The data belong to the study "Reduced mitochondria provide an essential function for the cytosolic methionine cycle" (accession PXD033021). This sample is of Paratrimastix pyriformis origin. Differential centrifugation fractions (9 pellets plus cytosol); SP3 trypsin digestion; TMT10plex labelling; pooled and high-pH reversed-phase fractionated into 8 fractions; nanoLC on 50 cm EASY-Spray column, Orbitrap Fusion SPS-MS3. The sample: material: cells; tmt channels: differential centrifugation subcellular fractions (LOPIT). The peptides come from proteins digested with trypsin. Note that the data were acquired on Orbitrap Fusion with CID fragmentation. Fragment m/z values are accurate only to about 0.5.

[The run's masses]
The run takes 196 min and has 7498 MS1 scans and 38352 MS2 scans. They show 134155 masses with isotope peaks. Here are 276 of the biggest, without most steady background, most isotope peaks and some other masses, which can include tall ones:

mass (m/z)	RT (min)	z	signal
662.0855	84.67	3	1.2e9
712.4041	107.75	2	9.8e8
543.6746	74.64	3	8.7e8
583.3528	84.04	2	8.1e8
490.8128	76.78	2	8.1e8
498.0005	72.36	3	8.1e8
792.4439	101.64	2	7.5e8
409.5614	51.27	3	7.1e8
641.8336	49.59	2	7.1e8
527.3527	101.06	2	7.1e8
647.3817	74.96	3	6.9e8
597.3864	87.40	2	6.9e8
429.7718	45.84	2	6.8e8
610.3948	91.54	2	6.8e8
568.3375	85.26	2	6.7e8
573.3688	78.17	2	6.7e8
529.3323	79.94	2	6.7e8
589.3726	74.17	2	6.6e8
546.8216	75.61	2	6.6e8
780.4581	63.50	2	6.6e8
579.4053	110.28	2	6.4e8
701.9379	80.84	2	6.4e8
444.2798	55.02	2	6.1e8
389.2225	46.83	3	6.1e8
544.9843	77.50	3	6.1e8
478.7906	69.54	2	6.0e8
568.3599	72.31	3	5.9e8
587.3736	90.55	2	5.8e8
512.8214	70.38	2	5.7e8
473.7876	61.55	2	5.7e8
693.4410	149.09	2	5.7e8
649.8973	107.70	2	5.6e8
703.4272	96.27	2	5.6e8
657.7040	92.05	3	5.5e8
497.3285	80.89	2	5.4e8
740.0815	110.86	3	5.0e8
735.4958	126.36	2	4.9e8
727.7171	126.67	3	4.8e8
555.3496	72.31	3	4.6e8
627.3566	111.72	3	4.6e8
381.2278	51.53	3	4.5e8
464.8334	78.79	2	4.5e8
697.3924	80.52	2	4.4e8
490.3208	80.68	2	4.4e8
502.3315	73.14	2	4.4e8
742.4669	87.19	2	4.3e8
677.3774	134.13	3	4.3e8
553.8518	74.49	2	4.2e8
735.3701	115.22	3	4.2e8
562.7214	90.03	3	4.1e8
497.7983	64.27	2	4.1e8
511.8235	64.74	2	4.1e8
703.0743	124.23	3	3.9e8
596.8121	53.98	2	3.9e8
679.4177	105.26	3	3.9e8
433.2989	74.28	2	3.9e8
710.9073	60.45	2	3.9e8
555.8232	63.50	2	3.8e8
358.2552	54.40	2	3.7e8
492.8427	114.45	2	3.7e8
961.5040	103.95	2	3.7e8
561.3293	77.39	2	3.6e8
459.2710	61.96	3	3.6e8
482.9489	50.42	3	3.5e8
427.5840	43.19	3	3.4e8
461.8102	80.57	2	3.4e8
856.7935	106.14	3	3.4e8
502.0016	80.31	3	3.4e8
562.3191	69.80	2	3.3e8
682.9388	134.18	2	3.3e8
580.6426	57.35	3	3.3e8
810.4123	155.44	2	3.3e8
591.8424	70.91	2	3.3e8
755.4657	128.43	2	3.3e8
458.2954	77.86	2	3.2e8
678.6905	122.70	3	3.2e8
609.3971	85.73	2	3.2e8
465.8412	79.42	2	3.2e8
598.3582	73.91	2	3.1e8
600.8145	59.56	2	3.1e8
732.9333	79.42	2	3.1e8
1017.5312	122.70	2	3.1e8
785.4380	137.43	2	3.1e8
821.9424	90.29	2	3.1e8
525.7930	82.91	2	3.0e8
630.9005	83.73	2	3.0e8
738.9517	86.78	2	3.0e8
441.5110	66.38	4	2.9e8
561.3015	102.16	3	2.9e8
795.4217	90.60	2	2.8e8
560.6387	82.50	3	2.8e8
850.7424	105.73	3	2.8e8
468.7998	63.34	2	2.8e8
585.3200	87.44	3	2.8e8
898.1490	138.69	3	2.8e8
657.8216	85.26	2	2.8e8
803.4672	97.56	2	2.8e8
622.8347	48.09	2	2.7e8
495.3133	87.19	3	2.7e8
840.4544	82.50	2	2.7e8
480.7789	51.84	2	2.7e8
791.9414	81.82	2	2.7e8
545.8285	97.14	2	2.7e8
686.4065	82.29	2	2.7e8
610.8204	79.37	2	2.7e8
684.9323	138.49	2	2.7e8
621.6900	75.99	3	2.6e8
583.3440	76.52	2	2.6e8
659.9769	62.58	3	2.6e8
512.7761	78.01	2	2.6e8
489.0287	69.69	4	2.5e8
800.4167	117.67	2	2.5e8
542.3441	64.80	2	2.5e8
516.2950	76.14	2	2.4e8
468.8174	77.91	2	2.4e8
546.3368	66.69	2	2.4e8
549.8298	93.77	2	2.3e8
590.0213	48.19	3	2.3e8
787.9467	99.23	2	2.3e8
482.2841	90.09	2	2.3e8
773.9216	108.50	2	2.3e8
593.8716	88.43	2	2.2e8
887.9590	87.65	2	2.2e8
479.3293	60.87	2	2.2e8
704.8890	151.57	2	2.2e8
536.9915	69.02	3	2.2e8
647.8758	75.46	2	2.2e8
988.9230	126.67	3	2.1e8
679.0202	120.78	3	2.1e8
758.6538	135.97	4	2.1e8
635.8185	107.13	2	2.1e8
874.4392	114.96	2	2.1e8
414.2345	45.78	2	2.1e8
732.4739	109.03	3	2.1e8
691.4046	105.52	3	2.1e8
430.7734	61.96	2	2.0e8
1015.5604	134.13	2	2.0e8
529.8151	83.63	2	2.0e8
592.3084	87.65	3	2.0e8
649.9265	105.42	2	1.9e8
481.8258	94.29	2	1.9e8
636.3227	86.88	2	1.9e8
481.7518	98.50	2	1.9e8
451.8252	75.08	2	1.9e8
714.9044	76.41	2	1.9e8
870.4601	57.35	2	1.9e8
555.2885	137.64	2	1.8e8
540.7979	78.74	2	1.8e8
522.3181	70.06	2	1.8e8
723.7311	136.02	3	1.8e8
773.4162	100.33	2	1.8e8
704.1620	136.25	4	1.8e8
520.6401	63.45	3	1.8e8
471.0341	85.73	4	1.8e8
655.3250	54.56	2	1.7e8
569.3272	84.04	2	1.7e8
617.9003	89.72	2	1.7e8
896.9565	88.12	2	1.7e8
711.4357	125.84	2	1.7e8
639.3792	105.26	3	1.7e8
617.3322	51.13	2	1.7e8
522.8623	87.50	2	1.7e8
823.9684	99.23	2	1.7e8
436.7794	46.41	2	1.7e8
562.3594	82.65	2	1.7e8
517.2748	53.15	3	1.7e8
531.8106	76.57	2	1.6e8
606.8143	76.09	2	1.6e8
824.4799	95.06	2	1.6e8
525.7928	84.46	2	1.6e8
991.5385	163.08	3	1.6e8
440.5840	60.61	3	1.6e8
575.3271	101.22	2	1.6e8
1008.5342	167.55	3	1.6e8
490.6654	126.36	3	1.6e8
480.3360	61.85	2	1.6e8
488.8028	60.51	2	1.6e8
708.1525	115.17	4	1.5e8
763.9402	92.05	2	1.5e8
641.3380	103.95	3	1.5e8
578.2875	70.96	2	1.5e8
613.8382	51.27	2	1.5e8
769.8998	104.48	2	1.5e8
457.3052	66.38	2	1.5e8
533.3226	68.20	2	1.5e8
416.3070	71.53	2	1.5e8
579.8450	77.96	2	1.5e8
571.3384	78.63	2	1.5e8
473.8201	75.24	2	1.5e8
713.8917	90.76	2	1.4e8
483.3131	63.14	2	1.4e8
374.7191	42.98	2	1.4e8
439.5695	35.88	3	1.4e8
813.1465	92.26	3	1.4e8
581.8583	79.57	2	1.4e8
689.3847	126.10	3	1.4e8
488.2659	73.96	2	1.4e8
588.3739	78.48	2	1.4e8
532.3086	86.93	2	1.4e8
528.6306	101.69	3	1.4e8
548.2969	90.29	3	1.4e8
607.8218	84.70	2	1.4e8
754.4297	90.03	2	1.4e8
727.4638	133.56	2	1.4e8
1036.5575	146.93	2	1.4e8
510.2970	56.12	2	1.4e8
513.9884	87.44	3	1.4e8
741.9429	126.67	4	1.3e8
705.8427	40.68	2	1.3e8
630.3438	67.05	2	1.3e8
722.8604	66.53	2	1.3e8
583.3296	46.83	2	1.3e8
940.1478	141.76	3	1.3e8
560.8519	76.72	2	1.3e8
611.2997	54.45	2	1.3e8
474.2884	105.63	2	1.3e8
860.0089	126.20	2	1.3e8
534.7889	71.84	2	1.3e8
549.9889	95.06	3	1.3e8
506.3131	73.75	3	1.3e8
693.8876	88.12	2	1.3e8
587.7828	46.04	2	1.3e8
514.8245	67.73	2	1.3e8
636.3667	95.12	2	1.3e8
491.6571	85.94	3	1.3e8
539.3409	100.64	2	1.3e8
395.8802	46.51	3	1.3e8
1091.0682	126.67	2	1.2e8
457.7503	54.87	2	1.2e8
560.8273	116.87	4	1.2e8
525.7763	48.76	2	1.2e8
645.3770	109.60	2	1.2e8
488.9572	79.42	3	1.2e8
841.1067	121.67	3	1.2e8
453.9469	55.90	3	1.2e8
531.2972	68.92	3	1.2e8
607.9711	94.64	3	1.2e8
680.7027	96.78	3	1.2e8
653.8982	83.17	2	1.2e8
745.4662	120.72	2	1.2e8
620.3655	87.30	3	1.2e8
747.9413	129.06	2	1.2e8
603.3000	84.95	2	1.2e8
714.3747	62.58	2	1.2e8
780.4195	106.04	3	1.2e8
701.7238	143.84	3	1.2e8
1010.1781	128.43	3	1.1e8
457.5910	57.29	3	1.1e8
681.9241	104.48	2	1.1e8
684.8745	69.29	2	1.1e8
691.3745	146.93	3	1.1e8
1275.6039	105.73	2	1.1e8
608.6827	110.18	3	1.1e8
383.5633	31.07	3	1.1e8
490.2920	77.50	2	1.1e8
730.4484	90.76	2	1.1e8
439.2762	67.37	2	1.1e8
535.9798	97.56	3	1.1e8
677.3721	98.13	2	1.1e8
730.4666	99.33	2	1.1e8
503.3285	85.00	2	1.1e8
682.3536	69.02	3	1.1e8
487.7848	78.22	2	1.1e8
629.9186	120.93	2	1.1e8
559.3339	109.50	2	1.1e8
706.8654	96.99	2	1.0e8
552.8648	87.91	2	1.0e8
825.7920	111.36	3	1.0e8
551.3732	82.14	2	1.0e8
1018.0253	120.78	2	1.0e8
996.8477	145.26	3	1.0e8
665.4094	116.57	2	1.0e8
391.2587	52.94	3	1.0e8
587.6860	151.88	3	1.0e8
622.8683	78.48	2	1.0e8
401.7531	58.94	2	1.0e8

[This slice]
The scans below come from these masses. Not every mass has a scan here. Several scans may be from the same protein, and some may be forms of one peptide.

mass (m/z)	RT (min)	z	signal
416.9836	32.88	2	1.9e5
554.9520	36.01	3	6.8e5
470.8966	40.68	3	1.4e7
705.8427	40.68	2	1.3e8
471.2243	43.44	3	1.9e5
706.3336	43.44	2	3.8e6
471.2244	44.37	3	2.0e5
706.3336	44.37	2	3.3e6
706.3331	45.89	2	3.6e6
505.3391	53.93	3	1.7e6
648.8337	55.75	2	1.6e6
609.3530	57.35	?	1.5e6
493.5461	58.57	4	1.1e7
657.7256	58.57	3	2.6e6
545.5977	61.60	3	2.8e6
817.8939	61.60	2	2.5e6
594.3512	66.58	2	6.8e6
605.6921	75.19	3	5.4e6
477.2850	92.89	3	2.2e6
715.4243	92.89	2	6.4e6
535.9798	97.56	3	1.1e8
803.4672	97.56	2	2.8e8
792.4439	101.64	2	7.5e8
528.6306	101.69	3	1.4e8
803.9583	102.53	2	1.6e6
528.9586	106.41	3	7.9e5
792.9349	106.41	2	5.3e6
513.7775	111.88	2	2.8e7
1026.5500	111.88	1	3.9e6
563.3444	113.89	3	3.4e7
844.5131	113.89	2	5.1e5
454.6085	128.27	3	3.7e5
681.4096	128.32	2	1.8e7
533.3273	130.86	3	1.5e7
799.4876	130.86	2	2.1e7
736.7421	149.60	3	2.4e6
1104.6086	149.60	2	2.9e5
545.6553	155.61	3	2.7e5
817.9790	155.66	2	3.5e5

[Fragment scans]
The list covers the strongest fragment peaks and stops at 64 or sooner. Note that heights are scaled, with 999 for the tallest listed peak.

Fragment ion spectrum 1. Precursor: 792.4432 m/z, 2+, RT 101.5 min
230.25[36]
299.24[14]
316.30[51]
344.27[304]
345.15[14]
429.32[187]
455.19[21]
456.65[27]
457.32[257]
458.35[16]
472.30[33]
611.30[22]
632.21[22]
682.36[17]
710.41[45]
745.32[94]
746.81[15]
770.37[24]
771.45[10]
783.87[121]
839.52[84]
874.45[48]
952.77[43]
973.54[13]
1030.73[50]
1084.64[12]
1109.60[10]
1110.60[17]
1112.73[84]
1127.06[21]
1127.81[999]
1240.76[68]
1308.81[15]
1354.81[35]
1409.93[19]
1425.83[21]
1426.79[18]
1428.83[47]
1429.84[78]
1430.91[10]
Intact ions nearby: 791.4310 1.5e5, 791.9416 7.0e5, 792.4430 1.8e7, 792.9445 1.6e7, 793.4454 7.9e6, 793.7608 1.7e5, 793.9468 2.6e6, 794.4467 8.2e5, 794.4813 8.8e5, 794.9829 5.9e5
Leading candidate: [TMT6plex]-NIPGVELC[Carbamidomethyl]PVTR (0.99)
Source protein: 60S ribosomal protein L4-B (PAPYR_3199, A0ABQ8UQ40)
Fragment annotation: a1 (316.30), b1 (344.27), a2 (429.32), y4-NH3 (455.19), b2 (457.32), b2 13C (458.35), y4 (472.30), b4 (611.30), y5 (632.21), b5 (710.41), y6 (745.32), b6 (839.52), y7 (874.45), b7 (952.77), y9 (1030.73), y10-H2O (1109.60), b8 (1112.73), y10 (1127.81), y11 (1240.76), b10 (1308.81)

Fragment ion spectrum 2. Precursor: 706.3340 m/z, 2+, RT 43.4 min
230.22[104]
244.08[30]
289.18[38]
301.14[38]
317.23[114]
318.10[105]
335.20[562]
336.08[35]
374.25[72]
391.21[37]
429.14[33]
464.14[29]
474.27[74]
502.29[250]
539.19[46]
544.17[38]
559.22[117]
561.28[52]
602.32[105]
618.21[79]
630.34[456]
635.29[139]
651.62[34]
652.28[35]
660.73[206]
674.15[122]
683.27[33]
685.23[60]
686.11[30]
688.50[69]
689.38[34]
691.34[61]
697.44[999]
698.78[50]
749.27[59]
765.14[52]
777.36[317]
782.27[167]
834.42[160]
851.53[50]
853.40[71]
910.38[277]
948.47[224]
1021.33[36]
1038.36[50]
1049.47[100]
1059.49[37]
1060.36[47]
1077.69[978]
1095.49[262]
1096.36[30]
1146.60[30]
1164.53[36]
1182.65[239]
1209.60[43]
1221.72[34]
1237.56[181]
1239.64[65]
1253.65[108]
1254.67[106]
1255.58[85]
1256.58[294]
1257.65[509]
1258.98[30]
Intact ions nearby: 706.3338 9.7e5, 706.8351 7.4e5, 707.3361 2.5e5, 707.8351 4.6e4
Leading candidate: [TMT6plex]-SGQGAFGNQ[Deamidated]C[Carbamidomethyl]R (0.99)
Source protein: 60S ribosomal protein L4-B (PAPYR_3199, A0ABQ8UQ40)
Fragment annotation: a1 (289.18), b1 (317.23), y2 (335.20), b2 (374.25), y3 (464.14), a3 (474.27), b3 (502.29), b4 (559.22), y4-NH3 (561.28), a5 (602.32), y5-NH3 (618.21), b5 (630.34), y5 (635.29), precursor-H2O²⁺ (697.44), b6 (777.36), y6 (782.27), b7 (834.42), y7 (853.40), y8 (910.38), b8 (948.47), y9-NH3 (1021.33), y9 (1038.36), b9-H2O (1059.49), b9 (1077.69), y10 (1095.49), y10 13C (1096.36), a10 (1209.60), b10 (1237.56)

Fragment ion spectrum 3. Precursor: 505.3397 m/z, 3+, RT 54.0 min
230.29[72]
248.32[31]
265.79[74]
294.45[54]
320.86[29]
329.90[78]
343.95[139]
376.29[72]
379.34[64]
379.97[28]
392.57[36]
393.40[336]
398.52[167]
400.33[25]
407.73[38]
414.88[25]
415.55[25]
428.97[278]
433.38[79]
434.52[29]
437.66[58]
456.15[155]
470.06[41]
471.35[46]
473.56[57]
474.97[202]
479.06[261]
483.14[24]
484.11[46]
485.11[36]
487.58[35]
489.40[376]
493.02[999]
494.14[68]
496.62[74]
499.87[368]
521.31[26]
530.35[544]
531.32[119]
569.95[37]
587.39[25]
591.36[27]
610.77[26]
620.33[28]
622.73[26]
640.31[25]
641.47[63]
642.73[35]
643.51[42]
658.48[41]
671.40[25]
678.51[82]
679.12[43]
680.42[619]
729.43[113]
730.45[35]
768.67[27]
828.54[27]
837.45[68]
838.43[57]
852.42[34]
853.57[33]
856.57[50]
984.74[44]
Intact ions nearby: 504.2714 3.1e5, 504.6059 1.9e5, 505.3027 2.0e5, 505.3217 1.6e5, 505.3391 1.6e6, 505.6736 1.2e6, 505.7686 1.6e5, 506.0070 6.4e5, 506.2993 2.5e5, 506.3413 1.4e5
Leading candidate: [TMT6plex]-K[TMT6plex]VVAQPGK[TMT6plex] (0.99)
Source protein: 40S ribosomal protein S20 (PAPYR_1964, A0ABQ8UUI0)
Fragment annotation: y4²⁺ (329.90), b2²⁺ (343.95), y1 (376.29), b3²⁺ (393.40), y6²⁺ (414.88), b4²⁺ (428.97), y2 (433.38), y2 13C (434.52), b5²⁺ (493.02), y3 (530.35), y3 13C (531.32), b7²⁺ (569.95), b1 (587.39), y5 (729.43), y5 13C (730.45), y6 (828.54), b4 (856.57), b5 (984.74)

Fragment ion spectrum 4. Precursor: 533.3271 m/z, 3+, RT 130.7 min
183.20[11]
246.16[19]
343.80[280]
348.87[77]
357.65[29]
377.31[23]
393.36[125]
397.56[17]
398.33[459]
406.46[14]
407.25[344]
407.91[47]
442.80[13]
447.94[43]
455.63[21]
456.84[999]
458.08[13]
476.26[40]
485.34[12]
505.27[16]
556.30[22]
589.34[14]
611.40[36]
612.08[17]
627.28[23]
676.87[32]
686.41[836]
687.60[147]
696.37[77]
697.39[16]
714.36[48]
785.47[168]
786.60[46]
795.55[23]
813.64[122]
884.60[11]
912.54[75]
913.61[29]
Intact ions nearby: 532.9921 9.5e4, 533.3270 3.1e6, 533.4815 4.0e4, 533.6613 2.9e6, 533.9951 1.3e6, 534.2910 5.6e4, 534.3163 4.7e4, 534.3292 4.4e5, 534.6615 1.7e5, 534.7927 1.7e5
Leading candidate: [TMT6plex]-ALAAASVVPLVMAR (0.99)
Source protein: 60S ribosomal protein L4-B (PAPYR_3199, A0ABQ8UQ40)
Fragment annotation: y6²⁺ (343.80), y3 (377.31), y7²⁺ (393.36), b7-H2O²⁺ (398.33), b7²⁺ (407.25), b8-H2O²⁺ (447.94), b8²⁺ (456.84), y4 (476.26), b4 (556.30), b11²⁺ (611.40), b5 (627.28), b12²⁺ (676.87), y6 (686.41), y6 13C (687.60), b6-H2O (696.37), b6-H2O 13C (697.39), b6 (714.36), y7 (785.47), y7 13C (786.60), b7-H2O (795.55), b7 (813.64), y8 (884.60), b8 (912.54), b8 13C (913.61)

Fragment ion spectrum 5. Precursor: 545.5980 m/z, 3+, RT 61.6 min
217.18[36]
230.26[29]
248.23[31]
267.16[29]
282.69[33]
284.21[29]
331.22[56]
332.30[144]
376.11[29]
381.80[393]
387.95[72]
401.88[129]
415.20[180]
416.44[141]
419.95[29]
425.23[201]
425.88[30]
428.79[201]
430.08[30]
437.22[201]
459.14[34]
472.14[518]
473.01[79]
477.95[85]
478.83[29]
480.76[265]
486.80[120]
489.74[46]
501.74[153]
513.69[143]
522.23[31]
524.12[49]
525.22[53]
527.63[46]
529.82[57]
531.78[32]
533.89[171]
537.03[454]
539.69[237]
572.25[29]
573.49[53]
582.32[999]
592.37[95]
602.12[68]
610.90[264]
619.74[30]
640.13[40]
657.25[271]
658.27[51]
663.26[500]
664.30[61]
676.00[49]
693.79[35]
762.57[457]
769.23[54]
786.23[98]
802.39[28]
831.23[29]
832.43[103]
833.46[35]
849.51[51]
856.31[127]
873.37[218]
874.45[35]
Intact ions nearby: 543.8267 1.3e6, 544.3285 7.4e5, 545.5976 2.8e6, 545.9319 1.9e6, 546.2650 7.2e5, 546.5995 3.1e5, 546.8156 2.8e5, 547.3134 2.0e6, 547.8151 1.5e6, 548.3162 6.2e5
Leading candidate: [TMT6plex]-QAYAVSENAGMQH (0.99)
Source protein: 60S ribosomal protein L4-B (PAPYR_3199, A0ABQ8UQ40)
Fragment annotation: y2 (284.21), b4²⁺ (332.30), b5²⁺ (381.80), y3 (415.20), b6²⁺ (425.23), y8²⁺ (437.22), y4 (472.14), y4 13C (473.01), b7-H2O²⁺ (480.76), y9²⁺ (486.80), y10²⁺ (522.23), y5-H2O (525.22), precursor-H2O³⁺ (539.69), b9²⁺ (582.32), b3 (592.37), b10²⁺ (610.90), y6 (657.25), y6 13C (658.27), b4 (663.26), b4 13C (664.30), b5 (762.57), y7 (786.23), b6 (849.51), y8-NH3 (856.31), y8 (873.37), y8 13C (874.45)

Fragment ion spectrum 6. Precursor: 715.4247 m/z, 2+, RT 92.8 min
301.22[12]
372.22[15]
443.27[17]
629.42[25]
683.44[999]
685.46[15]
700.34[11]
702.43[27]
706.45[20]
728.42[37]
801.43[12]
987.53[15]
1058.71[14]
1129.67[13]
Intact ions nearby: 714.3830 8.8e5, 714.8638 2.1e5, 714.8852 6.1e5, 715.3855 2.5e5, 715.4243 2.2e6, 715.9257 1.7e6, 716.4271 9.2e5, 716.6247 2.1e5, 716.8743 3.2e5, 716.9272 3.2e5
Leading candidate: [TMT6plex]-AAASVVPLVM[Oxidation]AR (0.90)
Source protein: 60S ribosomal protein L4-B (PAPYR_3199, A0ABQ8UQ40)
Fragment annotation: b1 (301.22), b2 (372.22), b3 (443.27), b5 (629.42), y6 (702.43), precursor-H2O²⁺ (706.45), b6 (728.42), y11 (1129.67)

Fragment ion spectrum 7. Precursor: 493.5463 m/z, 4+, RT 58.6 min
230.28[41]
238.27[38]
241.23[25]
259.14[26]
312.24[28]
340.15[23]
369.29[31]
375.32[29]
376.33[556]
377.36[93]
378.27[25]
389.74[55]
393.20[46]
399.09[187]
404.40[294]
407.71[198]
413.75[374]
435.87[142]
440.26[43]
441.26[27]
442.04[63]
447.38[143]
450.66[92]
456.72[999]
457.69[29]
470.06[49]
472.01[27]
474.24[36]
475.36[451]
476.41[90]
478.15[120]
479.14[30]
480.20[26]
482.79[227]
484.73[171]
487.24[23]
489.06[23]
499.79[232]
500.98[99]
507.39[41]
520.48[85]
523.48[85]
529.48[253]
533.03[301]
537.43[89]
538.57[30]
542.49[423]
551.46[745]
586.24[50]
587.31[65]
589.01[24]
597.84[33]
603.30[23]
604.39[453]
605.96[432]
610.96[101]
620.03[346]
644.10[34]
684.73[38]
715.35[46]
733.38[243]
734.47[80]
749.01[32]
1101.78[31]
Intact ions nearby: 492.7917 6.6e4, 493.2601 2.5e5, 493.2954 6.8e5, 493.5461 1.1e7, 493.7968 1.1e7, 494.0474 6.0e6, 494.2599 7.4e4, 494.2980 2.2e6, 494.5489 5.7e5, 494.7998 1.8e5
Leading candidate: [TMT6plex]-RVVTLTTTHEEVK[TMT6plex] (0.99)
Source protein: 40S ribosomal protein S20 (PAPYR_1964, A0ABQ8UUI0)
Fragment annotation: y2²⁺ (238.27), y1 (376.33), y1 13C (377.36), b9³⁺ (413.75), y5²⁺ (435.87), b10³⁺ (456.72), y2 (475.36), y2 13C (476.41), b11³⁺ (499.79), y12³⁺ (529.48), b12³⁺ (533.03), b8-H2O²⁺ (542.49), b8²⁺ (551.46), y3 (604.39), b9-H2O²⁺ (610.96), b9²⁺ (620.03), y9²⁺ (644.10), y4-H2O (715.35), y4 (733.38), y4 13C (734.47), b11²⁺ (749.01), b8 (1101.78)

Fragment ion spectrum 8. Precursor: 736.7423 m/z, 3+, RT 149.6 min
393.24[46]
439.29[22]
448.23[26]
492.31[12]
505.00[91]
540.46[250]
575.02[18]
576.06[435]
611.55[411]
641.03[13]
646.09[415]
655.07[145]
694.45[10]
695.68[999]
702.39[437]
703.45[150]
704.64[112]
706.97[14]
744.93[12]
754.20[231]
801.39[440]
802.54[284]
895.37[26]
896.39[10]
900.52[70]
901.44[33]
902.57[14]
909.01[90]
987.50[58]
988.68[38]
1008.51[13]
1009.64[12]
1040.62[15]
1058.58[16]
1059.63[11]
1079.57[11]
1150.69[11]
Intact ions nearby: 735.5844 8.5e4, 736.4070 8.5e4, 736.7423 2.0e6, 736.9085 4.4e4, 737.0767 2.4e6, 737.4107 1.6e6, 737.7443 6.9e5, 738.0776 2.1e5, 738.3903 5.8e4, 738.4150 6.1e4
Leading candidate: [TMT6plex]-YALC[Carbamidomethyl]SALAAASVVPLVM[Oxidation]AR (0.99)
Source protein: 60S ribosomal protein L4-B (PAPYR_3199, A0ABQ8UQ40)
Fragment annotation: b6²⁺ (448.23), b7²⁺ (505.00), b8²⁺ (540.46), b9²⁺ (576.06), b10²⁺ (611.55), b11-H2O²⁺ (646.09), b11²⁺ (655.07), b12-H2O²⁺ (695.68), y6 (702.39), y6 13C (703.45), b13²⁺ (754.20), y7 (801.39), b6 (895.37), b6 13C (896.39), y8 (900.52), y8 13C (901.44), y9 (987.50), y9 13C (988.68), b7 (1008.51), y10 (1058.58), y10 13C (1059.63), b8 (1079.57)

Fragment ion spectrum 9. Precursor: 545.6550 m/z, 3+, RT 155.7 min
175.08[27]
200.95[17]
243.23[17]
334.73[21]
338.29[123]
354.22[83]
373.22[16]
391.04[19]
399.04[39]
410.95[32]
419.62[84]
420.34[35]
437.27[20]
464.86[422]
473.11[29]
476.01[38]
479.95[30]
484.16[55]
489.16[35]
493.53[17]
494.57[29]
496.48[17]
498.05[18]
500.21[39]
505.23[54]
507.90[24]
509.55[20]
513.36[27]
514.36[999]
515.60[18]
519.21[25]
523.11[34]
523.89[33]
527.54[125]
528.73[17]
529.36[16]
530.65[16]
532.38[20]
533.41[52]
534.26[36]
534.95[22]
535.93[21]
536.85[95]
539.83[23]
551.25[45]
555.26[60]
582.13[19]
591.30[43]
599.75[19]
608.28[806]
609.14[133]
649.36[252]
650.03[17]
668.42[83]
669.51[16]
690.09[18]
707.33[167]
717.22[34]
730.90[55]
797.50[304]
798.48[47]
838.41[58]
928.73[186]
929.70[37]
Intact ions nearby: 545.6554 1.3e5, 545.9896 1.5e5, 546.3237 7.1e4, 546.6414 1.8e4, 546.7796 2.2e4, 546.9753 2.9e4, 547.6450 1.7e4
Leading candidate: [TMT6plex]-LVLLEMVGNVYR (0.99)
Source protein: non-specific serine/threonine protein kinase (PAPYR_11233, A0ABQ8U487)
Fragment annotation: y1 (175.08), y2 (338.29), y6²⁺ (354.22), y7²⁺ (419.62), b6²⁺ (464.86), y8²⁺ (484.16), b7²⁺ (514.36), y4 (551.25), b3 (555.26), y5 (608.28), y5 13C (609.14), b10²⁺ (649.36), b4 (668.42), b4 13C (669.51), y6 (707.33), b11²⁺ (730.90), b5 (797.50), b5 13C (798.48), y7 (838.41), b6 (928.73), b6 13C (929.70)

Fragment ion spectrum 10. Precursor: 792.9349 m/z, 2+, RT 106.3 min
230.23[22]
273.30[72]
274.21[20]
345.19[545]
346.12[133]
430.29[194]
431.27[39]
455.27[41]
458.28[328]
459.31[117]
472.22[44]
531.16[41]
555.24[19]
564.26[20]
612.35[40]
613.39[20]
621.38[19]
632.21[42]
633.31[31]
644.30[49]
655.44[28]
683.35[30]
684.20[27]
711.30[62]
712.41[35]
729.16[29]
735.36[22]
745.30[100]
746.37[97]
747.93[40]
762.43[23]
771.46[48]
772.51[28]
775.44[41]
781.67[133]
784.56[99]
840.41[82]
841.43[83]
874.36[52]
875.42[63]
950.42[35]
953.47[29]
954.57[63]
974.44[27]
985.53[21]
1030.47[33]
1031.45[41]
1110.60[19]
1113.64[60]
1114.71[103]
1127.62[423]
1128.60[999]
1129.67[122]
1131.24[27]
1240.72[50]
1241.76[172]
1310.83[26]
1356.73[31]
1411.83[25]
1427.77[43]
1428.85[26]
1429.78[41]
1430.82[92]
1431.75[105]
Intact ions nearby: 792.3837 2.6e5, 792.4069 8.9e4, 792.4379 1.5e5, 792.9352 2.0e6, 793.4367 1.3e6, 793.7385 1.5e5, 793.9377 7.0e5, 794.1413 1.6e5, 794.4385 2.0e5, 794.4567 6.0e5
Against scan 1, the neutral mass is about 0.98 Da heavier. The peaks in common include that scan's y4, y5, y6, y7, y9, y10 and y11.
Leading candidate: [TMT6plex]-N[Deamidated]IPGVELC[Carbamidomethyl]PVTR (0.98)
Source protein: 60S ribosomal protein L4-B (PAPYR_3199, A0ABQ8UQ40)
Fragment annotation: b1 (345.19), a2 (430.29), y4-NH3 (455.27), b2 (458.28), b2 13C (459.31), y4 (472.22), b3 (555.24), b4 (612.35), b4 13C (613.39), y5 (632.21), a5 (683.35), b5 (711.30), b5 13C (712.41), y6 (745.30), b6 (840.41), y7 (874.36), b7 (953.47), y9 (1030.47), y10-NH3 (1110.60), b8 (1113.64), y10 (1127.62), y11 (1240.72)

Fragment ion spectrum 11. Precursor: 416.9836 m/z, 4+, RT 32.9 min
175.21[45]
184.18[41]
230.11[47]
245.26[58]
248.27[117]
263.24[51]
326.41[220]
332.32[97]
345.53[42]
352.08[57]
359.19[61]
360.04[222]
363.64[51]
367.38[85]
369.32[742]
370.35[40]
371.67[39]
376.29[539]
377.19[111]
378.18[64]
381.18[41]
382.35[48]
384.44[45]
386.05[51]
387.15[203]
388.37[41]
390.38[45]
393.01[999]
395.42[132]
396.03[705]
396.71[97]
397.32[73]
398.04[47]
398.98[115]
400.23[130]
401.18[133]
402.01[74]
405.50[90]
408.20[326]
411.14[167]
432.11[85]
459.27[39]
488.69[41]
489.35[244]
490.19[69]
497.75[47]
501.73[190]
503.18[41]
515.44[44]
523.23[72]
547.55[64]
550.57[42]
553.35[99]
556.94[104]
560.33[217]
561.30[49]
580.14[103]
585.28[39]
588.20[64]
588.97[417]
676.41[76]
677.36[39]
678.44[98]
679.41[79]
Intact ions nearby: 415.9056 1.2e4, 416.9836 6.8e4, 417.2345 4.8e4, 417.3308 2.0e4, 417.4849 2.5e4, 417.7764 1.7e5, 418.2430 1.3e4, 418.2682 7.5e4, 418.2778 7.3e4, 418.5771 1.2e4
Leading candidate: [TMT6plex]-HGEATHNEAIK[TMT6plex] (0.85)
Source protein: Histidine phosphatase superfamily (PAPYR_8515, A0ABQ8UAJ8)
Fragment annotation: b7³⁺ (326.41), b1 (367.38), b8³⁺ (369.32), y1 (376.29), y1 13C (377.19), b9³⁺ (393.01), a2 (396.03), b6²⁺ (432.11), y2 (489.35), y2 13C (490.19), b3 or b8²⁺ (553.35), y8²⁺ (556.94), y3 (560.33), y3 13C (561.30), b9²⁺ (588.97)

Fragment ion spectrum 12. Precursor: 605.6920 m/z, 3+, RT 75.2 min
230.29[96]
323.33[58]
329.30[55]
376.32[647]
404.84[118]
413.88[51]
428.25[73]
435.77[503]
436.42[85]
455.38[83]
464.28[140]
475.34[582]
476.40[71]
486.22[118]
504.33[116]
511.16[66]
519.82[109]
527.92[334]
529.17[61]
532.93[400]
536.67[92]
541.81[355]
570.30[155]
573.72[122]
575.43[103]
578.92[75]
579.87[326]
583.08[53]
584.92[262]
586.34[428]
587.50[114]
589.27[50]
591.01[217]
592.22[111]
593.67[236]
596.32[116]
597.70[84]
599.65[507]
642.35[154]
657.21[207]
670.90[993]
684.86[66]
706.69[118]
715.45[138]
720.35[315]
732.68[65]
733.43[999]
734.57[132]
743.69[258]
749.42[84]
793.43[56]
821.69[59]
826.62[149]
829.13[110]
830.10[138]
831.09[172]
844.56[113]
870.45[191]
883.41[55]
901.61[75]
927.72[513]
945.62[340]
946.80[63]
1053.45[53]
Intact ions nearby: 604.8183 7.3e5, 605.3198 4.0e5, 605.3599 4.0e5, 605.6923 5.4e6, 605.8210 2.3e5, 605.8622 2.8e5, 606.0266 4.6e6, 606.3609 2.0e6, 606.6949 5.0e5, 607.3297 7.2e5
Against scan 7, this peptide measures about 156.10 Da lighter. The peaks in common include that scan's y1, y2, y4 and y5²⁺. Shifted by that mass, divided by the ion's charge: scan 7's b8 to 945.62 (b7 here), b9²⁺ to 541.81 (b8²⁺ here), b11²⁺ to 670.90 (b10²⁺ here).
Leading candidate: [TMT6plex]-VVTLTTTHEEVK[TMT6plex] (0.99)
Source protein: 40S ribosomal protein S20 (PAPYR_1964, A0ABQ8UUI0)
Fragment annotation: b1 (329.30), y1 (376.32), b6-H2O²⁺ (413.88), b2 (428.25), y5²⁺ (435.77), b7-H2O²⁺ (464.28), y2 (475.34), y2 13C (476.40), y6²⁺ (486.22), b8-H2O²⁺ (532.93), y7²⁺ (536.67), b8²⁺ (541.81), y3-H2O (586.34), precursor-H2O³⁺ (599.65), b4 (642.35), b10²⁺ (670.90), y4-H2O or a5 (715.45), b11²⁺ (720.35), y4 (733.43), y4 13C (734.57), b6 (844.56), y5 (870.45), b7 (945.62), b7 13C (946.80)

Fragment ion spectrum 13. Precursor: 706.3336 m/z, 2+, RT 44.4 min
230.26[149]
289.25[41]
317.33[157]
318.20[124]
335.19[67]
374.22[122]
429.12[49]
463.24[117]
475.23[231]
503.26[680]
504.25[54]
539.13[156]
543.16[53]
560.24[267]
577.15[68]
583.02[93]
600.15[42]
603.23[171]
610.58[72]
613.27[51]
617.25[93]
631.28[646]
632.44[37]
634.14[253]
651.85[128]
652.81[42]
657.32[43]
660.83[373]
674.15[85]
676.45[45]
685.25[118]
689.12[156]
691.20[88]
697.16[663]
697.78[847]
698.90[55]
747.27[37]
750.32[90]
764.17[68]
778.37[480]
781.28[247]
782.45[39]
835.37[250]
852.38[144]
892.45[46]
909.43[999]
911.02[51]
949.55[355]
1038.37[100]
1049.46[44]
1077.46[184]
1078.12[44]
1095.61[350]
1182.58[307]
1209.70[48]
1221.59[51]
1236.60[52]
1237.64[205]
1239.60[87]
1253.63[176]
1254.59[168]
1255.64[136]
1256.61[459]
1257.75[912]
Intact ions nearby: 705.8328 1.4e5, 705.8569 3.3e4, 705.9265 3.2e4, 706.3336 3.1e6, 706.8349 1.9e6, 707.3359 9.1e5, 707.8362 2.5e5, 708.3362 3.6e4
Same precursor as scan 2. A modification may sit on another residue here, which would move the fragments between the two sites. Recurring here: scan 2's b2, b9, b10, y2, y9 and y10.
Leading candidate: [TMT6plex]-SGQ[Deamidated]GAFGNQC[Carbamidomethyl]R (0.99)
Source protein: 60S ribosomal protein L4-B (PAPYR_3199, A0ABQ8UQ40)
Fragment annotation: a1 (289.25), y2 (335.19), b2 (374.22), y3 (463.24), a3 (475.23), b3 (503.26), b3 13C (504.25), b4-NH3 (543.16), b4 (560.24), y4 (577.15), b5-H2O (613.27), y5-NH3 (617.25), b5 (631.28), b5 13C (632.44), y5 (634.14), precursor-H2O²⁺ (697.78), b6 (778.37), y6 (781.28), y6 13C (782.45), b7 (835.37), y7 (852.38), y8-NH3 (892.45), y8 (909.43), b8 (949.55), y9 (1038.37), a9 (1049.46), b9 (1077.46), y10 (1095.61), b10 (1237.64)

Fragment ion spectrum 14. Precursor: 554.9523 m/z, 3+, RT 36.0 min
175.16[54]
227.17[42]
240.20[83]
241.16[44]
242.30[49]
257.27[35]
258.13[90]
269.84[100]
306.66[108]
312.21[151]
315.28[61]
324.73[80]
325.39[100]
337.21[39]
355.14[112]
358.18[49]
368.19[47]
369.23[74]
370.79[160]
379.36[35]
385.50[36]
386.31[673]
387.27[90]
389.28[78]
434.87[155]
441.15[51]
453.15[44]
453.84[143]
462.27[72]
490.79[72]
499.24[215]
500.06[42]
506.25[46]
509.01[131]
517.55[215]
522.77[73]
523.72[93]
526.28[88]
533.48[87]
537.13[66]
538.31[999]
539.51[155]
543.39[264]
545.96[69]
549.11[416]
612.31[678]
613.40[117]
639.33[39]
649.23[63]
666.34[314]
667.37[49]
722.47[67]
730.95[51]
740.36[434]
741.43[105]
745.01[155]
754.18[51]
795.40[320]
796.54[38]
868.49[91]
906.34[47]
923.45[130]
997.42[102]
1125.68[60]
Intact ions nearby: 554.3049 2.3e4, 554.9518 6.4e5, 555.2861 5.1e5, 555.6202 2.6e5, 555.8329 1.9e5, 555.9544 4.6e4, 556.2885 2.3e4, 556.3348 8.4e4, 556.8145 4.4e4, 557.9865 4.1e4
Leading candidate: [TMT6plex]-GVPEQQEQPQ[Deamidated]HR (0.98)
Source protein: 40S ribosomal protein S20 (PAPYR_1964, A0ABQ8UUI0)
Fragment annotation: y1 (175.16), y4²⁺ (269.84), b4²⁺ (306.66), y2 (312.21), b2-H2O (368.19), b5²⁺ (370.79), b2 (386.31), b2 13C (387.27), y6-H2O²⁺ (389.28), b6²⁺ (434.87), y3 (441.15), y7²⁺ (462.27), b7²⁺ (499.24), y8²⁺ (526.28), y4 (538.31), precursor-H2O³⁺ (549.11), b4 or b9²⁺ (612.31), y10²⁺ (639.33), y5-NH3 (649.23), y5 (666.34), b5-H2O (722.47), b5 (740.36), b5 13C (741.43), b11²⁺ (745.01), y6 (795.40), y6 13C (796.54), b6 (868.49), y7 (923.45), b7 (997.42), b8 (1125.68)

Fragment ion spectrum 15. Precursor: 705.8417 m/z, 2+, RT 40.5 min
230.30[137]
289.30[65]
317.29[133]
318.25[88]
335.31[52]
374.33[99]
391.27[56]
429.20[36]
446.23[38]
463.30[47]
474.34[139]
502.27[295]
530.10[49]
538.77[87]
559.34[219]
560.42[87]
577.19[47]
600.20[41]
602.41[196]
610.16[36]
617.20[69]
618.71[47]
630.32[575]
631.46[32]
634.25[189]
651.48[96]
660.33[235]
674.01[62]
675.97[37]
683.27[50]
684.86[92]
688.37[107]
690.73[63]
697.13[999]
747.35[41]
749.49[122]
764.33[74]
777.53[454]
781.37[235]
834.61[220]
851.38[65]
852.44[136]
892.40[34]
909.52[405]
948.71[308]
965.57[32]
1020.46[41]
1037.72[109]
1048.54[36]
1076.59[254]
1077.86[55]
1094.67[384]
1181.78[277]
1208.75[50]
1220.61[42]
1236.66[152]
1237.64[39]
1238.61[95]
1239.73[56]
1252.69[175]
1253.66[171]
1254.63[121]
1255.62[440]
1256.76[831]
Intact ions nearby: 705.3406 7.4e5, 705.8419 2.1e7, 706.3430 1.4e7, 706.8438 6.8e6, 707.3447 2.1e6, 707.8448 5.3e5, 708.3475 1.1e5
Compared with scan 13, this peptide measures about 0.98 Da lighter. The peaks in common include that scan's b2, y2, y3, y4, y5, y6, y7 and y8.
Leading candidate: [TMT6plex]-SGQGAFGNQC[Carbamidomethyl]R (0.99)
Source protein: 60S ribosomal protein L4-B (PAPYR_3199, A0ABQ8UQ40)
Fragment annotation: a1 (289.30), b1 (317.29), y2 (335.31), b2 (374.33), y6²⁺ (391.27), y3-NH3 (446.23), y3 (463.30), a3 (474.34), b3 (502.27), b4 (559.34), b4 13C (560.42), y4 (577.19), a5 (602.41), y5-NH3 (617.20), b5 (630.32), b5 13C (631.46), y5 (634.25), precursor-H2O²⁺ (697.13), a6 (749.49), y6-NH3 (764.33), b6 (777.53), y6 (781.37), b7 (834.61), y7 (852.44), y8-NH3 (892.40), y8 (909.52), b8 (948.71), y9-NH3 (1020.46), y9 (1037.72), a9 (1048.54), b9 (1076.59), y10 (1094.67), b10 (1236.66), b10 13C (1237.64)

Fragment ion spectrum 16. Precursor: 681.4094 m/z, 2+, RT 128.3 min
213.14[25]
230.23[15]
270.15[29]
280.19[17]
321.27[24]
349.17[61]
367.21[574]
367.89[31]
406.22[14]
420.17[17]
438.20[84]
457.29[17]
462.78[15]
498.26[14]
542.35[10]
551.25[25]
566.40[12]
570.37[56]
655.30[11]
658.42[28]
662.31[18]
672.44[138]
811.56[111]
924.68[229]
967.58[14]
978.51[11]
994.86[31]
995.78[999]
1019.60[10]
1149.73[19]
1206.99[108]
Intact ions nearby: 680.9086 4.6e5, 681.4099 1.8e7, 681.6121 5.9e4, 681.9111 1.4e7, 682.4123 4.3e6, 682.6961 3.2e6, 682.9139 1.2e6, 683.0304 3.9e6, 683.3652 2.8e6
Leading candidate: [TMT6plex]-LNLLQLAPGGH (0.99)
Source protein: 60S ribosomal protein L4-B (PAPYR_3199, A0ABQ8UQ40)
Fragment annotation: y2 (213.14), y3 (270.15), y4-H2O (349.17), y4 (367.21), y5 (438.20), b2 (457.29), y6 (551.25), b3 (570.37), precursor-H2O²⁺ (672.44), b5 (811.56), b6 (924.68), b7 (995.78), b9 (1149.73)

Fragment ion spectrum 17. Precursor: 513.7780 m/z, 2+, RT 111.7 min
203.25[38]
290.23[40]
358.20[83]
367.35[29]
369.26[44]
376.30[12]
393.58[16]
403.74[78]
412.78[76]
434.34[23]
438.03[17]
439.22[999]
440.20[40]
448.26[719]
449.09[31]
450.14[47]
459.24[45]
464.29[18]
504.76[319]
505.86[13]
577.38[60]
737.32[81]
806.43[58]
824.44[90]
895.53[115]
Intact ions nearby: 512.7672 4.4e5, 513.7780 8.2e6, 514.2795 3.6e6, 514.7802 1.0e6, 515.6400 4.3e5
Leading candidate: [TMT6plex]-YALC[Carbamidomethyl]SAL (0.99)
Source protein: 60S ribosomal protein L4-B (PAPYR_3199, A0ABQ8UQ40)
Fragment annotation: y2 (203.25), y3 (290.23), y4 (450.14), b2 (464.29), precursor-H2O²⁺ (504.76), b3 (577.38), b4 (737.32), b5-H2O (806.43), b5 (824.44), b6 (895.53)

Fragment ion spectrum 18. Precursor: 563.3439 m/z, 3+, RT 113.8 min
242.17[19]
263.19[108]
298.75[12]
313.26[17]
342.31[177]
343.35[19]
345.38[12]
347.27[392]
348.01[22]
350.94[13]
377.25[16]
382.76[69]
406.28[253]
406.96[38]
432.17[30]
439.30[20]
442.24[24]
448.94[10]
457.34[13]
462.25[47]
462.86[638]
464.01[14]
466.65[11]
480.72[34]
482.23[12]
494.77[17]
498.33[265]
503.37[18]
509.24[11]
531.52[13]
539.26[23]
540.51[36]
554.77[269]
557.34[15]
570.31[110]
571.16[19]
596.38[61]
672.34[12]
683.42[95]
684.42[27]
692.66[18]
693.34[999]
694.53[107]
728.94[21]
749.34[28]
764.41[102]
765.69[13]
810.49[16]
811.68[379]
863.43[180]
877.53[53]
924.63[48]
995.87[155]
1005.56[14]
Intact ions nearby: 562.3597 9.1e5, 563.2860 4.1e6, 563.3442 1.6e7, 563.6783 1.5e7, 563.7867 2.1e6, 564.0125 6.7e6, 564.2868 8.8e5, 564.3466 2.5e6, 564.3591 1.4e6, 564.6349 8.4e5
Relative to scan 16, the neutral mass is about 326.21 Da heavier. Shared peaks include that scan's b3, b5, b6 and b7. Shifted by that mass: that scan's y2 to 539.26 (y5 here), y3 to 596.38 (y6 here), y4 to 693.34 (y7 here), y5 to 764.41 (y8 here), y6 to 877.53 (y9 here).
Leading candidate: [TMT6plex]-LNLLQLAPGGHLGR (0.99)
Source protein: 60S ribosomal protein L4-B (PAPYR_3199, A0ABQ8UQ40)
Fragment annotation: b4²⁺ (342.31), y7²⁺ (347.27), y8²⁺ (382.76), b5²⁺ (406.28), b6²⁺ (462.86), b7²⁺ (498.33), y5 (539.26), b3 (570.31), b3 13C (571.16), y6 (596.38), b4 (683.42), b4 13C (684.42), y7 (693.34), y7 13C (694.53), b12²⁺ (728.94), y8 (764.41), b5 (811.68), y9 (877.53), b6 (924.63), b7 (995.87)

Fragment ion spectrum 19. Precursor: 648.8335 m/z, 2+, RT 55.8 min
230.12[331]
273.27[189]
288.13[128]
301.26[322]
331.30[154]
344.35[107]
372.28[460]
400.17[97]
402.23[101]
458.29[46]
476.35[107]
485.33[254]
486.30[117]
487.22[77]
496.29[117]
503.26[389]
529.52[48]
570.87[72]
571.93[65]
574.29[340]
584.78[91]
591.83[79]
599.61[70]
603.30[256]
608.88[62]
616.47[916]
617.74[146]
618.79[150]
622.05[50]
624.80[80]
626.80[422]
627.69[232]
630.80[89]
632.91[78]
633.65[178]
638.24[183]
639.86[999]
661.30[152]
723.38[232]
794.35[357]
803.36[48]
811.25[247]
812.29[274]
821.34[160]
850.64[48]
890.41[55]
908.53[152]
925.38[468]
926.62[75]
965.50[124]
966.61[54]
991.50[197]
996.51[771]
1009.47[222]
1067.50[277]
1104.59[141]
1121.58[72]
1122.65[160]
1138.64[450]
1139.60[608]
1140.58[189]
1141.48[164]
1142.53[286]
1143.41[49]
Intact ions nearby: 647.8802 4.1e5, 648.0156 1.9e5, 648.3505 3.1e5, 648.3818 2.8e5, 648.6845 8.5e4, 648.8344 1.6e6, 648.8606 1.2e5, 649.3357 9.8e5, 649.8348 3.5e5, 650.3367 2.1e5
Leading candidate: [TMT6plex]-AAMASC[Carbamidomethyl]STLR (0.99)
Source protein: 60S ribosomal protein L4-B (PAPYR_3199, A0ABQ8UQ40)
Fragment annotation: a1 (273.27), y2 (288.13), b1 (301.26), a2 (344.35), b2 (372.28), y4-H2O (458.29), y4 (476.35), b3-H2O (485.33), b3 (503.26), b4 (574.29), precursor-H2O²⁺ (639.86), b5 (661.30), y6 (723.38), y7 (794.35), b6-H2O (803.36), b6 (821.34), b7-H2O (890.41), y8 (925.38), b8-H2O (991.50), y9 (996.51), b8 (1009.47), b9-H2O (1104.59), b9 (1122.65)

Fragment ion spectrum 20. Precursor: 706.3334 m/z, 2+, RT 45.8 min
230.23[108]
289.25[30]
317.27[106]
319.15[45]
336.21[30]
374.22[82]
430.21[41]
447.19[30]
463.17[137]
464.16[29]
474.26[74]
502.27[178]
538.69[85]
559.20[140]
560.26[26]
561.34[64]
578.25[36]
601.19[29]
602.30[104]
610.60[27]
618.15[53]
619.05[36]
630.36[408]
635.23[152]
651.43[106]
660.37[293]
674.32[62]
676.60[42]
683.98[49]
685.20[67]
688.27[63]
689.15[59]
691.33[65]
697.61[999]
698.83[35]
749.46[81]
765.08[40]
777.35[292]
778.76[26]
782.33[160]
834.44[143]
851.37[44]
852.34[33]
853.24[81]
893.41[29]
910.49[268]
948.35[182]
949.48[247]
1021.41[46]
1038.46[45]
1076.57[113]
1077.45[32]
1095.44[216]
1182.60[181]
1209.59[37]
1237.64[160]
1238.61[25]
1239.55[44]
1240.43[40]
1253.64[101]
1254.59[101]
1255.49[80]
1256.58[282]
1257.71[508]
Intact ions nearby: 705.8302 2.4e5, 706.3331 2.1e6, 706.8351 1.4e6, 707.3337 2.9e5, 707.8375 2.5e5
Same precursor as scan 13. A modification may sit on another residue here, which would move the fragments between the two sites. Shared peaks include that scan's b2, b10, y9 and y10.
Leading candidate: [TMT6plex]-SGQGAFGNQ[Deamidated]C[Carbamidomethyl]R (0.55) / [TMT6plex]-SGQGAFGN[Deamidated]QC[Carbamidomethyl]R (0.40)
The fragments leave the site open.
Source protein: 60S ribosomal protein L4-B (PAPYR_3199, A0ABQ8UQ40)
Fragment annotation (first sequence): a1 (289.25), b1 (317.27), b2 (374.22), y3-NH3 (447.19), y3 (464.16), a3 (474.26), b3 (502.27), b4 (559.20), y4 (578.25), a5 (602.30), y5-NH3 (618.15), b5 (630.36), y5 (635.23), precursor-H2O²⁺ (697.61), b6 (777.35), y6 (782.33), b7 (834.44), y7 (853.24), y8-NH3 (893.41), y8 (910.49), b8 (948.35), y9-NH3 (1021.41), y9 (1038.46), y10 (1095.44), a10 (1209.59), b10 (1237.64), b10 13C (1238.61)

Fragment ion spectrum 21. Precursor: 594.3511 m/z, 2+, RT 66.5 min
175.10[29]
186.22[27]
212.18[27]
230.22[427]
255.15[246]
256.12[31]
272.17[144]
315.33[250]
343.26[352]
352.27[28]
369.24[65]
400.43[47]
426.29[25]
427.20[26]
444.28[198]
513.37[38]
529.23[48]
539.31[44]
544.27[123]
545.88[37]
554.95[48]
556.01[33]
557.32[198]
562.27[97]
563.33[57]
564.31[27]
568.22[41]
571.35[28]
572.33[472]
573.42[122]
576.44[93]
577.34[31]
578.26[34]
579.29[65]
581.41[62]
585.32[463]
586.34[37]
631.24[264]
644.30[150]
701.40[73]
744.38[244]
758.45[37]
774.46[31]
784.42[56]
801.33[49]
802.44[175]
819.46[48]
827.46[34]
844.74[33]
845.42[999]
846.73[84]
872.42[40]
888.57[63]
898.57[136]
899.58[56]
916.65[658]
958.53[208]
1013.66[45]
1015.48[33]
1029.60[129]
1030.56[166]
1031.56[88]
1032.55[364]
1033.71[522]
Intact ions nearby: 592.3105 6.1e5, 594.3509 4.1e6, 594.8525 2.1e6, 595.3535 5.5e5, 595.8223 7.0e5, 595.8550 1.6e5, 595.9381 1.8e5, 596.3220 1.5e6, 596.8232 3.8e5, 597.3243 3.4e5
Leading candidate: [TMT6plex]-ITLSGTNPR (0.99)
Source protein: 40S ribosomal protein S20 (PAPYR_1964, A0ABQ8UUI0)
Fragment annotation: y1 (175.10), y2-NH3 (255.15), y2 (272.17), a1 (315.33), b1 (343.26), y3-NH3 (369.24), b2-H2O (426.29), b2 (444.28), b3-H2O (539.31), y5 (544.27), b3 (557.32), precursor-H2O²⁺ (585.32), y6 (631.24), b4 (644.30), b5 (701.40), y7 (744.38), a6 (774.46), b6-H2O (784.42), b6 (802.44), y8-H2O (827.46), y8 (845.42), b7-H2O (898.57), b7 (916.65), b8 (1013.66)

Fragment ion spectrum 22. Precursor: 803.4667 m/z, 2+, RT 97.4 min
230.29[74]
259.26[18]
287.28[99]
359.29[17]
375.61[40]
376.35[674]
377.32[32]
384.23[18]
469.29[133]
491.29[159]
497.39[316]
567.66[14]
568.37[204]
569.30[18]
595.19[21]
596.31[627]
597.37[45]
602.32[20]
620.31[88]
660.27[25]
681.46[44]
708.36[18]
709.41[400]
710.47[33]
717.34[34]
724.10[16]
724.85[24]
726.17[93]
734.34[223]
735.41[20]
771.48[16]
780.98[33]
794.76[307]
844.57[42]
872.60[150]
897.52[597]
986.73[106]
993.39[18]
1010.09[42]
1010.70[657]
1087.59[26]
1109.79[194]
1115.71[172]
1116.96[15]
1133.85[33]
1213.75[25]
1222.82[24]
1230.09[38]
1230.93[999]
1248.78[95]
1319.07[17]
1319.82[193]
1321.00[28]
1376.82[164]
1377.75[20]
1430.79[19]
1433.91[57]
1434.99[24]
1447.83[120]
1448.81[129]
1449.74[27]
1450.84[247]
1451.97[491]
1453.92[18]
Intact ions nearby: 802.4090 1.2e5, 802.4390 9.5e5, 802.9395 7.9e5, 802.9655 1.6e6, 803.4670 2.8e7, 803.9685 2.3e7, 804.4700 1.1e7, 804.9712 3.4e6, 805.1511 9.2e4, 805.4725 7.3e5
Leading candidate: [TMT6plex]-GPLVIYNEDK[TMT6plex] (0.99)
Source protein: 60S ribosomal protein L4-B (PAPYR_3199, A0ABQ8UQ40)
Fragment annotation: a1 (259.26), b1 (287.28), y1 (376.35), y1 13C (377.32), a3 (469.29), y2 (491.29), b3 (497.39), a4 (568.37), b4 (596.31), b4 13C (597.37), y3-H2O (602.32), y3 (620.31), a5 (681.46), b5 (709.41), b5 13C (710.47), y4-NH3 (717.34), y4 (734.34), y4 13C (735.41), precursor-H2O²⁺ (794.76), a6 (844.57), b6 (872.60), y5 (897.52), b7 (986.73), y6 (1010.70), a8 (1087.59), y7 (1109.79), b8 (1115.71), b9-NH3 (1213.75), y8 (1222.82), b9 (1230.93), y9 (1319.82), y9 13C (1321.00)

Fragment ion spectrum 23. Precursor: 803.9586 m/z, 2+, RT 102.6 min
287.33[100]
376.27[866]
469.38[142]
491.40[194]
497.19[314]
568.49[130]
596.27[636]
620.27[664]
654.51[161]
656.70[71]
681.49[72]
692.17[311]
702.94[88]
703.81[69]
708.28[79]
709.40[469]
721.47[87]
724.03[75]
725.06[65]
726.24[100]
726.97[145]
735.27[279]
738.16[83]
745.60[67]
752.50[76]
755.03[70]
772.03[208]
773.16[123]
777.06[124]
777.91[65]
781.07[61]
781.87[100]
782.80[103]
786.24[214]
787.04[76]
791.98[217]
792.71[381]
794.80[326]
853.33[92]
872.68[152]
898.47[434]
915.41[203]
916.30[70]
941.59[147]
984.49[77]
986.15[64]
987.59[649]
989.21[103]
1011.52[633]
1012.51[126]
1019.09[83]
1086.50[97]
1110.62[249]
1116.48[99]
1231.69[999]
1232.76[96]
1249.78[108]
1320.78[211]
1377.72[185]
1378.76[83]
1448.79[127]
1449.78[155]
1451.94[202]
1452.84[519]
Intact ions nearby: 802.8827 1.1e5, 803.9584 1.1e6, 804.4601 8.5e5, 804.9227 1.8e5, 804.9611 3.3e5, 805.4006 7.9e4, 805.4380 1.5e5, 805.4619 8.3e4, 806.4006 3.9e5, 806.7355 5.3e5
Against scan 22, the neutral mass is about 0.98 Da heavier. Recurring here: scan 22's b1, b3, b4, b5, b6, y1, y2 and y3.
Leading candidate: [TMT6plex]-GPLVIYN[Deamidated]EDK[TMT6plex] (0.99)
Source protein: 60S ribosomal protein L4-B (PAPYR_3199, A0ABQ8UQ40)
Fragment annotation: b1 (287.33), y1 (376.27), a3 (469.38), y2 (491.40), b3 (497.19), a4 (568.49), b4 (596.27), y3 (620.27), a5 (681.49), b5 (709.40), y4 (735.27), precursor-H2O²⁺ (794.80), b6 (872.68), y5 (898.47), b7 (987.59), y6 (1011.52), y6 13C (1012.51), y7 (1110.62), b8 (1116.48), b9 (1231.69), b9 13C (1232.76), y9 (1320.78)

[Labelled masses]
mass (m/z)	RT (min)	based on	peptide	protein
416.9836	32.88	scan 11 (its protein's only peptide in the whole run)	[TMT6plex]-HGEATHNEAIK[TMT6plex]	Histidine phosphatase superfamily (A0ABQ8UAJ8) (rests on one peptide)
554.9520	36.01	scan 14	[TMT6plex]-GVPEQQEQPQ[Deamidated]HR	40S ribosomal protein S20 (A0ABQ8UUI0)
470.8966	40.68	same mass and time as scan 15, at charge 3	[TMT6plex]-SGQGAFGNQC[Carbamidomethyl]R	60S ribosomal protein L4-B (A0ABQ8UQ40)
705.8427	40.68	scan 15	[TMT6plex]-SGQGAFGNQC[Carbamidomethyl]R	60S ribosomal protein L4-B (A0ABQ8UQ40)
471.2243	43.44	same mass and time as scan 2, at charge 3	[TMT6plex]-SGQGAFGNQ[Deamidated]C[Carbamidomethyl]R	60S ribosomal protein L4-B (A0ABQ8UQ40)
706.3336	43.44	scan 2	[TMT6plex]-SGQGAFGNQ[Deamidated]C[Carbamidomethyl]R	60S ribosomal protein L4-B (A0ABQ8UQ40)
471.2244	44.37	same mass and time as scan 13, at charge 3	[TMT6plex]-SGQ[Deamidated]GAFGNQC[Carbamidomethyl]R	60S ribosomal protein L4-B (A0ABQ8UQ40)
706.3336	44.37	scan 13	[TMT6plex]-SGQ[Deamidated]GAFGNQC[Carbamidomethyl]R	60S ribosomal protein L4-B (A0ABQ8UQ40)
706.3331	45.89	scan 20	[TMT6plex]-SGQGAFGNQ[Deamidated]C[Carbamidomethyl]R (site uncertain)	60S ribosomal protein L4-B (A0ABQ8UQ40)
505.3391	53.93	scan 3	[TMT6plex]-K[TMT6plex]VVAQPGK[TMT6plex]	40S ribosomal protein S20 (A0ABQ8UUI0)
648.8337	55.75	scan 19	[TMT6plex]-AAMASC[Carbamidomethyl]STLR	60S ribosomal protein L4-B (A0ABQ8UQ40)
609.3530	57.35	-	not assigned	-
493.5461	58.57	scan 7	[TMT6plex]-RVVTLTTTHEEVK[TMT6plex]	40S ribosomal protein S20 (A0ABQ8UUI0)
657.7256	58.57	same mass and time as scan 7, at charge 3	[TMT6plex]-RVVTLTTTHEEVK[TMT6plex]	40S ribosomal protein S20 (A0ABQ8UUI0)
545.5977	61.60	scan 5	[TMT6plex]-QAYAVSENAGMQH	60S ribosomal protein L4-B (A0ABQ8UQ40)
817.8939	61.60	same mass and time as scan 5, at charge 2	[TMT6plex]-QAYAVSENAGMQH	60S ribosomal protein L4-B (A0ABQ8UQ40)
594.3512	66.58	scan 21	[TMT6plex]-ITLSGTNPR	40S ribosomal protein S20 (A0ABQ8UUI0)
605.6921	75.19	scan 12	[TMT6plex]-VVTLTTTHEEVK[TMT6plex]	40S ribosomal protein S20 (A0ABQ8UUI0)
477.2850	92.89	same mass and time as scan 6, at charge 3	[TMT6plex]-AAASVVPLVM[Oxidation]AR	60S ribosomal protein L4-B (A0ABQ8UQ40)
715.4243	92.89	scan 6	[TMT6plex]-AAASVVPLVM[Oxidation]AR	60S ribosomal protein L4-B (A0ABQ8UQ40)
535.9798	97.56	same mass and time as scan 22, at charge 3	[TMT6plex]-GPLVIYNEDK[TMT6plex]	60S ribosomal protein L4-B (A0ABQ8UQ40)
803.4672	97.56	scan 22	[TMT6plex]-GPLVIYNEDK[TMT6plex]	60S ribosomal protein L4-B (A0ABQ8UQ40)
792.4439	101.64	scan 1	[TMT6plex]-NIPGVELC[Carbamidomethyl]PVTR	60S ribosomal protein L4-B (A0ABQ8UQ40)
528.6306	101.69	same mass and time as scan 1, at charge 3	[TMT6plex]-NIPGVELC[Carbamidomethyl]PVTR	60S ribosomal protein L4-B (A0ABQ8UQ40)
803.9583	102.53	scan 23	[TMT6plex]-GPLVIYN[Deamidated]EDK[TMT6plex]	60S ribosomal protein L4-B (A0ABQ8UQ40)
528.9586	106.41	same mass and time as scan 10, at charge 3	[TMT6plex]-N[Deamidated]IPGVELC[Carbamidomethyl]PVTR	60S ribosomal protein L4-B (A0ABQ8UQ40)
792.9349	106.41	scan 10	[TMT6plex]-N[Deamidated]IPGVELC[Carbamidomethyl]PVTR	60S ribosomal protein L4-B (A0ABQ8UQ40)
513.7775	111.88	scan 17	[TMT6plex]-YALC[Carbamidomethyl]SAL	60S ribosomal protein L4-B (A0ABQ8UQ40)
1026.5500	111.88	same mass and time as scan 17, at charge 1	[TMT6plex]-YALC[Carbamidomethyl]SAL	60S ribosomal protein L4-B (A0ABQ8UQ40)
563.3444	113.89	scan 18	[TMT6plex]-LNLLQLAPGGHLGR	60S ribosomal protein L4-B (A0ABQ8UQ40)
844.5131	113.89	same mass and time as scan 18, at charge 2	[TMT6plex]-LNLLQLAPGGHLGR	60S ribosomal protein L4-B (A0ABQ8UQ40)
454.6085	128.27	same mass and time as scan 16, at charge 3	[TMT6plex]-LNLLQLAPGGH	60S ribosomal protein L4-B (A0ABQ8UQ40)
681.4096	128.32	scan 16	[TMT6plex]-LNLLQLAPGGH	60S ribosomal protein L4-B (A0ABQ8UQ40)
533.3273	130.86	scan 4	[TMT6plex]-ALAAASVVPLVMAR	60S ribosomal protein L4-B (A0ABQ8UQ40)
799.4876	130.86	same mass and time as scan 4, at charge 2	[TMT6plex]-ALAAASVVPLVMAR	60S ribosomal protein L4-B (A0ABQ8UQ40)
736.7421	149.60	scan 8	[TMT6plex]-YALC[Carbamidomethyl]SALAAASVVPLVM[Oxidation]AR	60S ribosomal protein L4-B (A0ABQ8UQ40)
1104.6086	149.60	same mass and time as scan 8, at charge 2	[TMT6plex]-YALC[Carbamidomethyl]SALAAASVVPLVM[Oxidation]AR	60S ribosomal protein L4-B (A0ABQ8UQ40)
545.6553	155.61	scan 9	[TMT6plex]-LVLLEMVGNVYR	non-specific serine/threonine protein kinase (A0ABQ8U487)
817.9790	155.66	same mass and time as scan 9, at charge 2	[TMT6plex]-LVLLEMVGNVYR	non-specific serine/threonine protein kinase (A0ABQ8U487)

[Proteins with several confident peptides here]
- Scans 1, 2, 4, 5, 6, 8, 10, 13, 15, 16, 17, 18, 19, 20, 22 and 23: 11 peptides of 60S ribosomal protein L4-B (PAPYR_3199, A0ABQ8UQ40). These scans cover residues 375-384, 636-648, 673-683, 708-726, 792-801 and 809-834 of its 936 residues.
- Scans 3, 7, 12, 14 and 21: 5 peptides of 40S ribosomal protein S20 (PAPYR_1964, A0ABQ8UUI0). These scans cover residues 3-22, 25-33 and 96-108 of its 133 residues.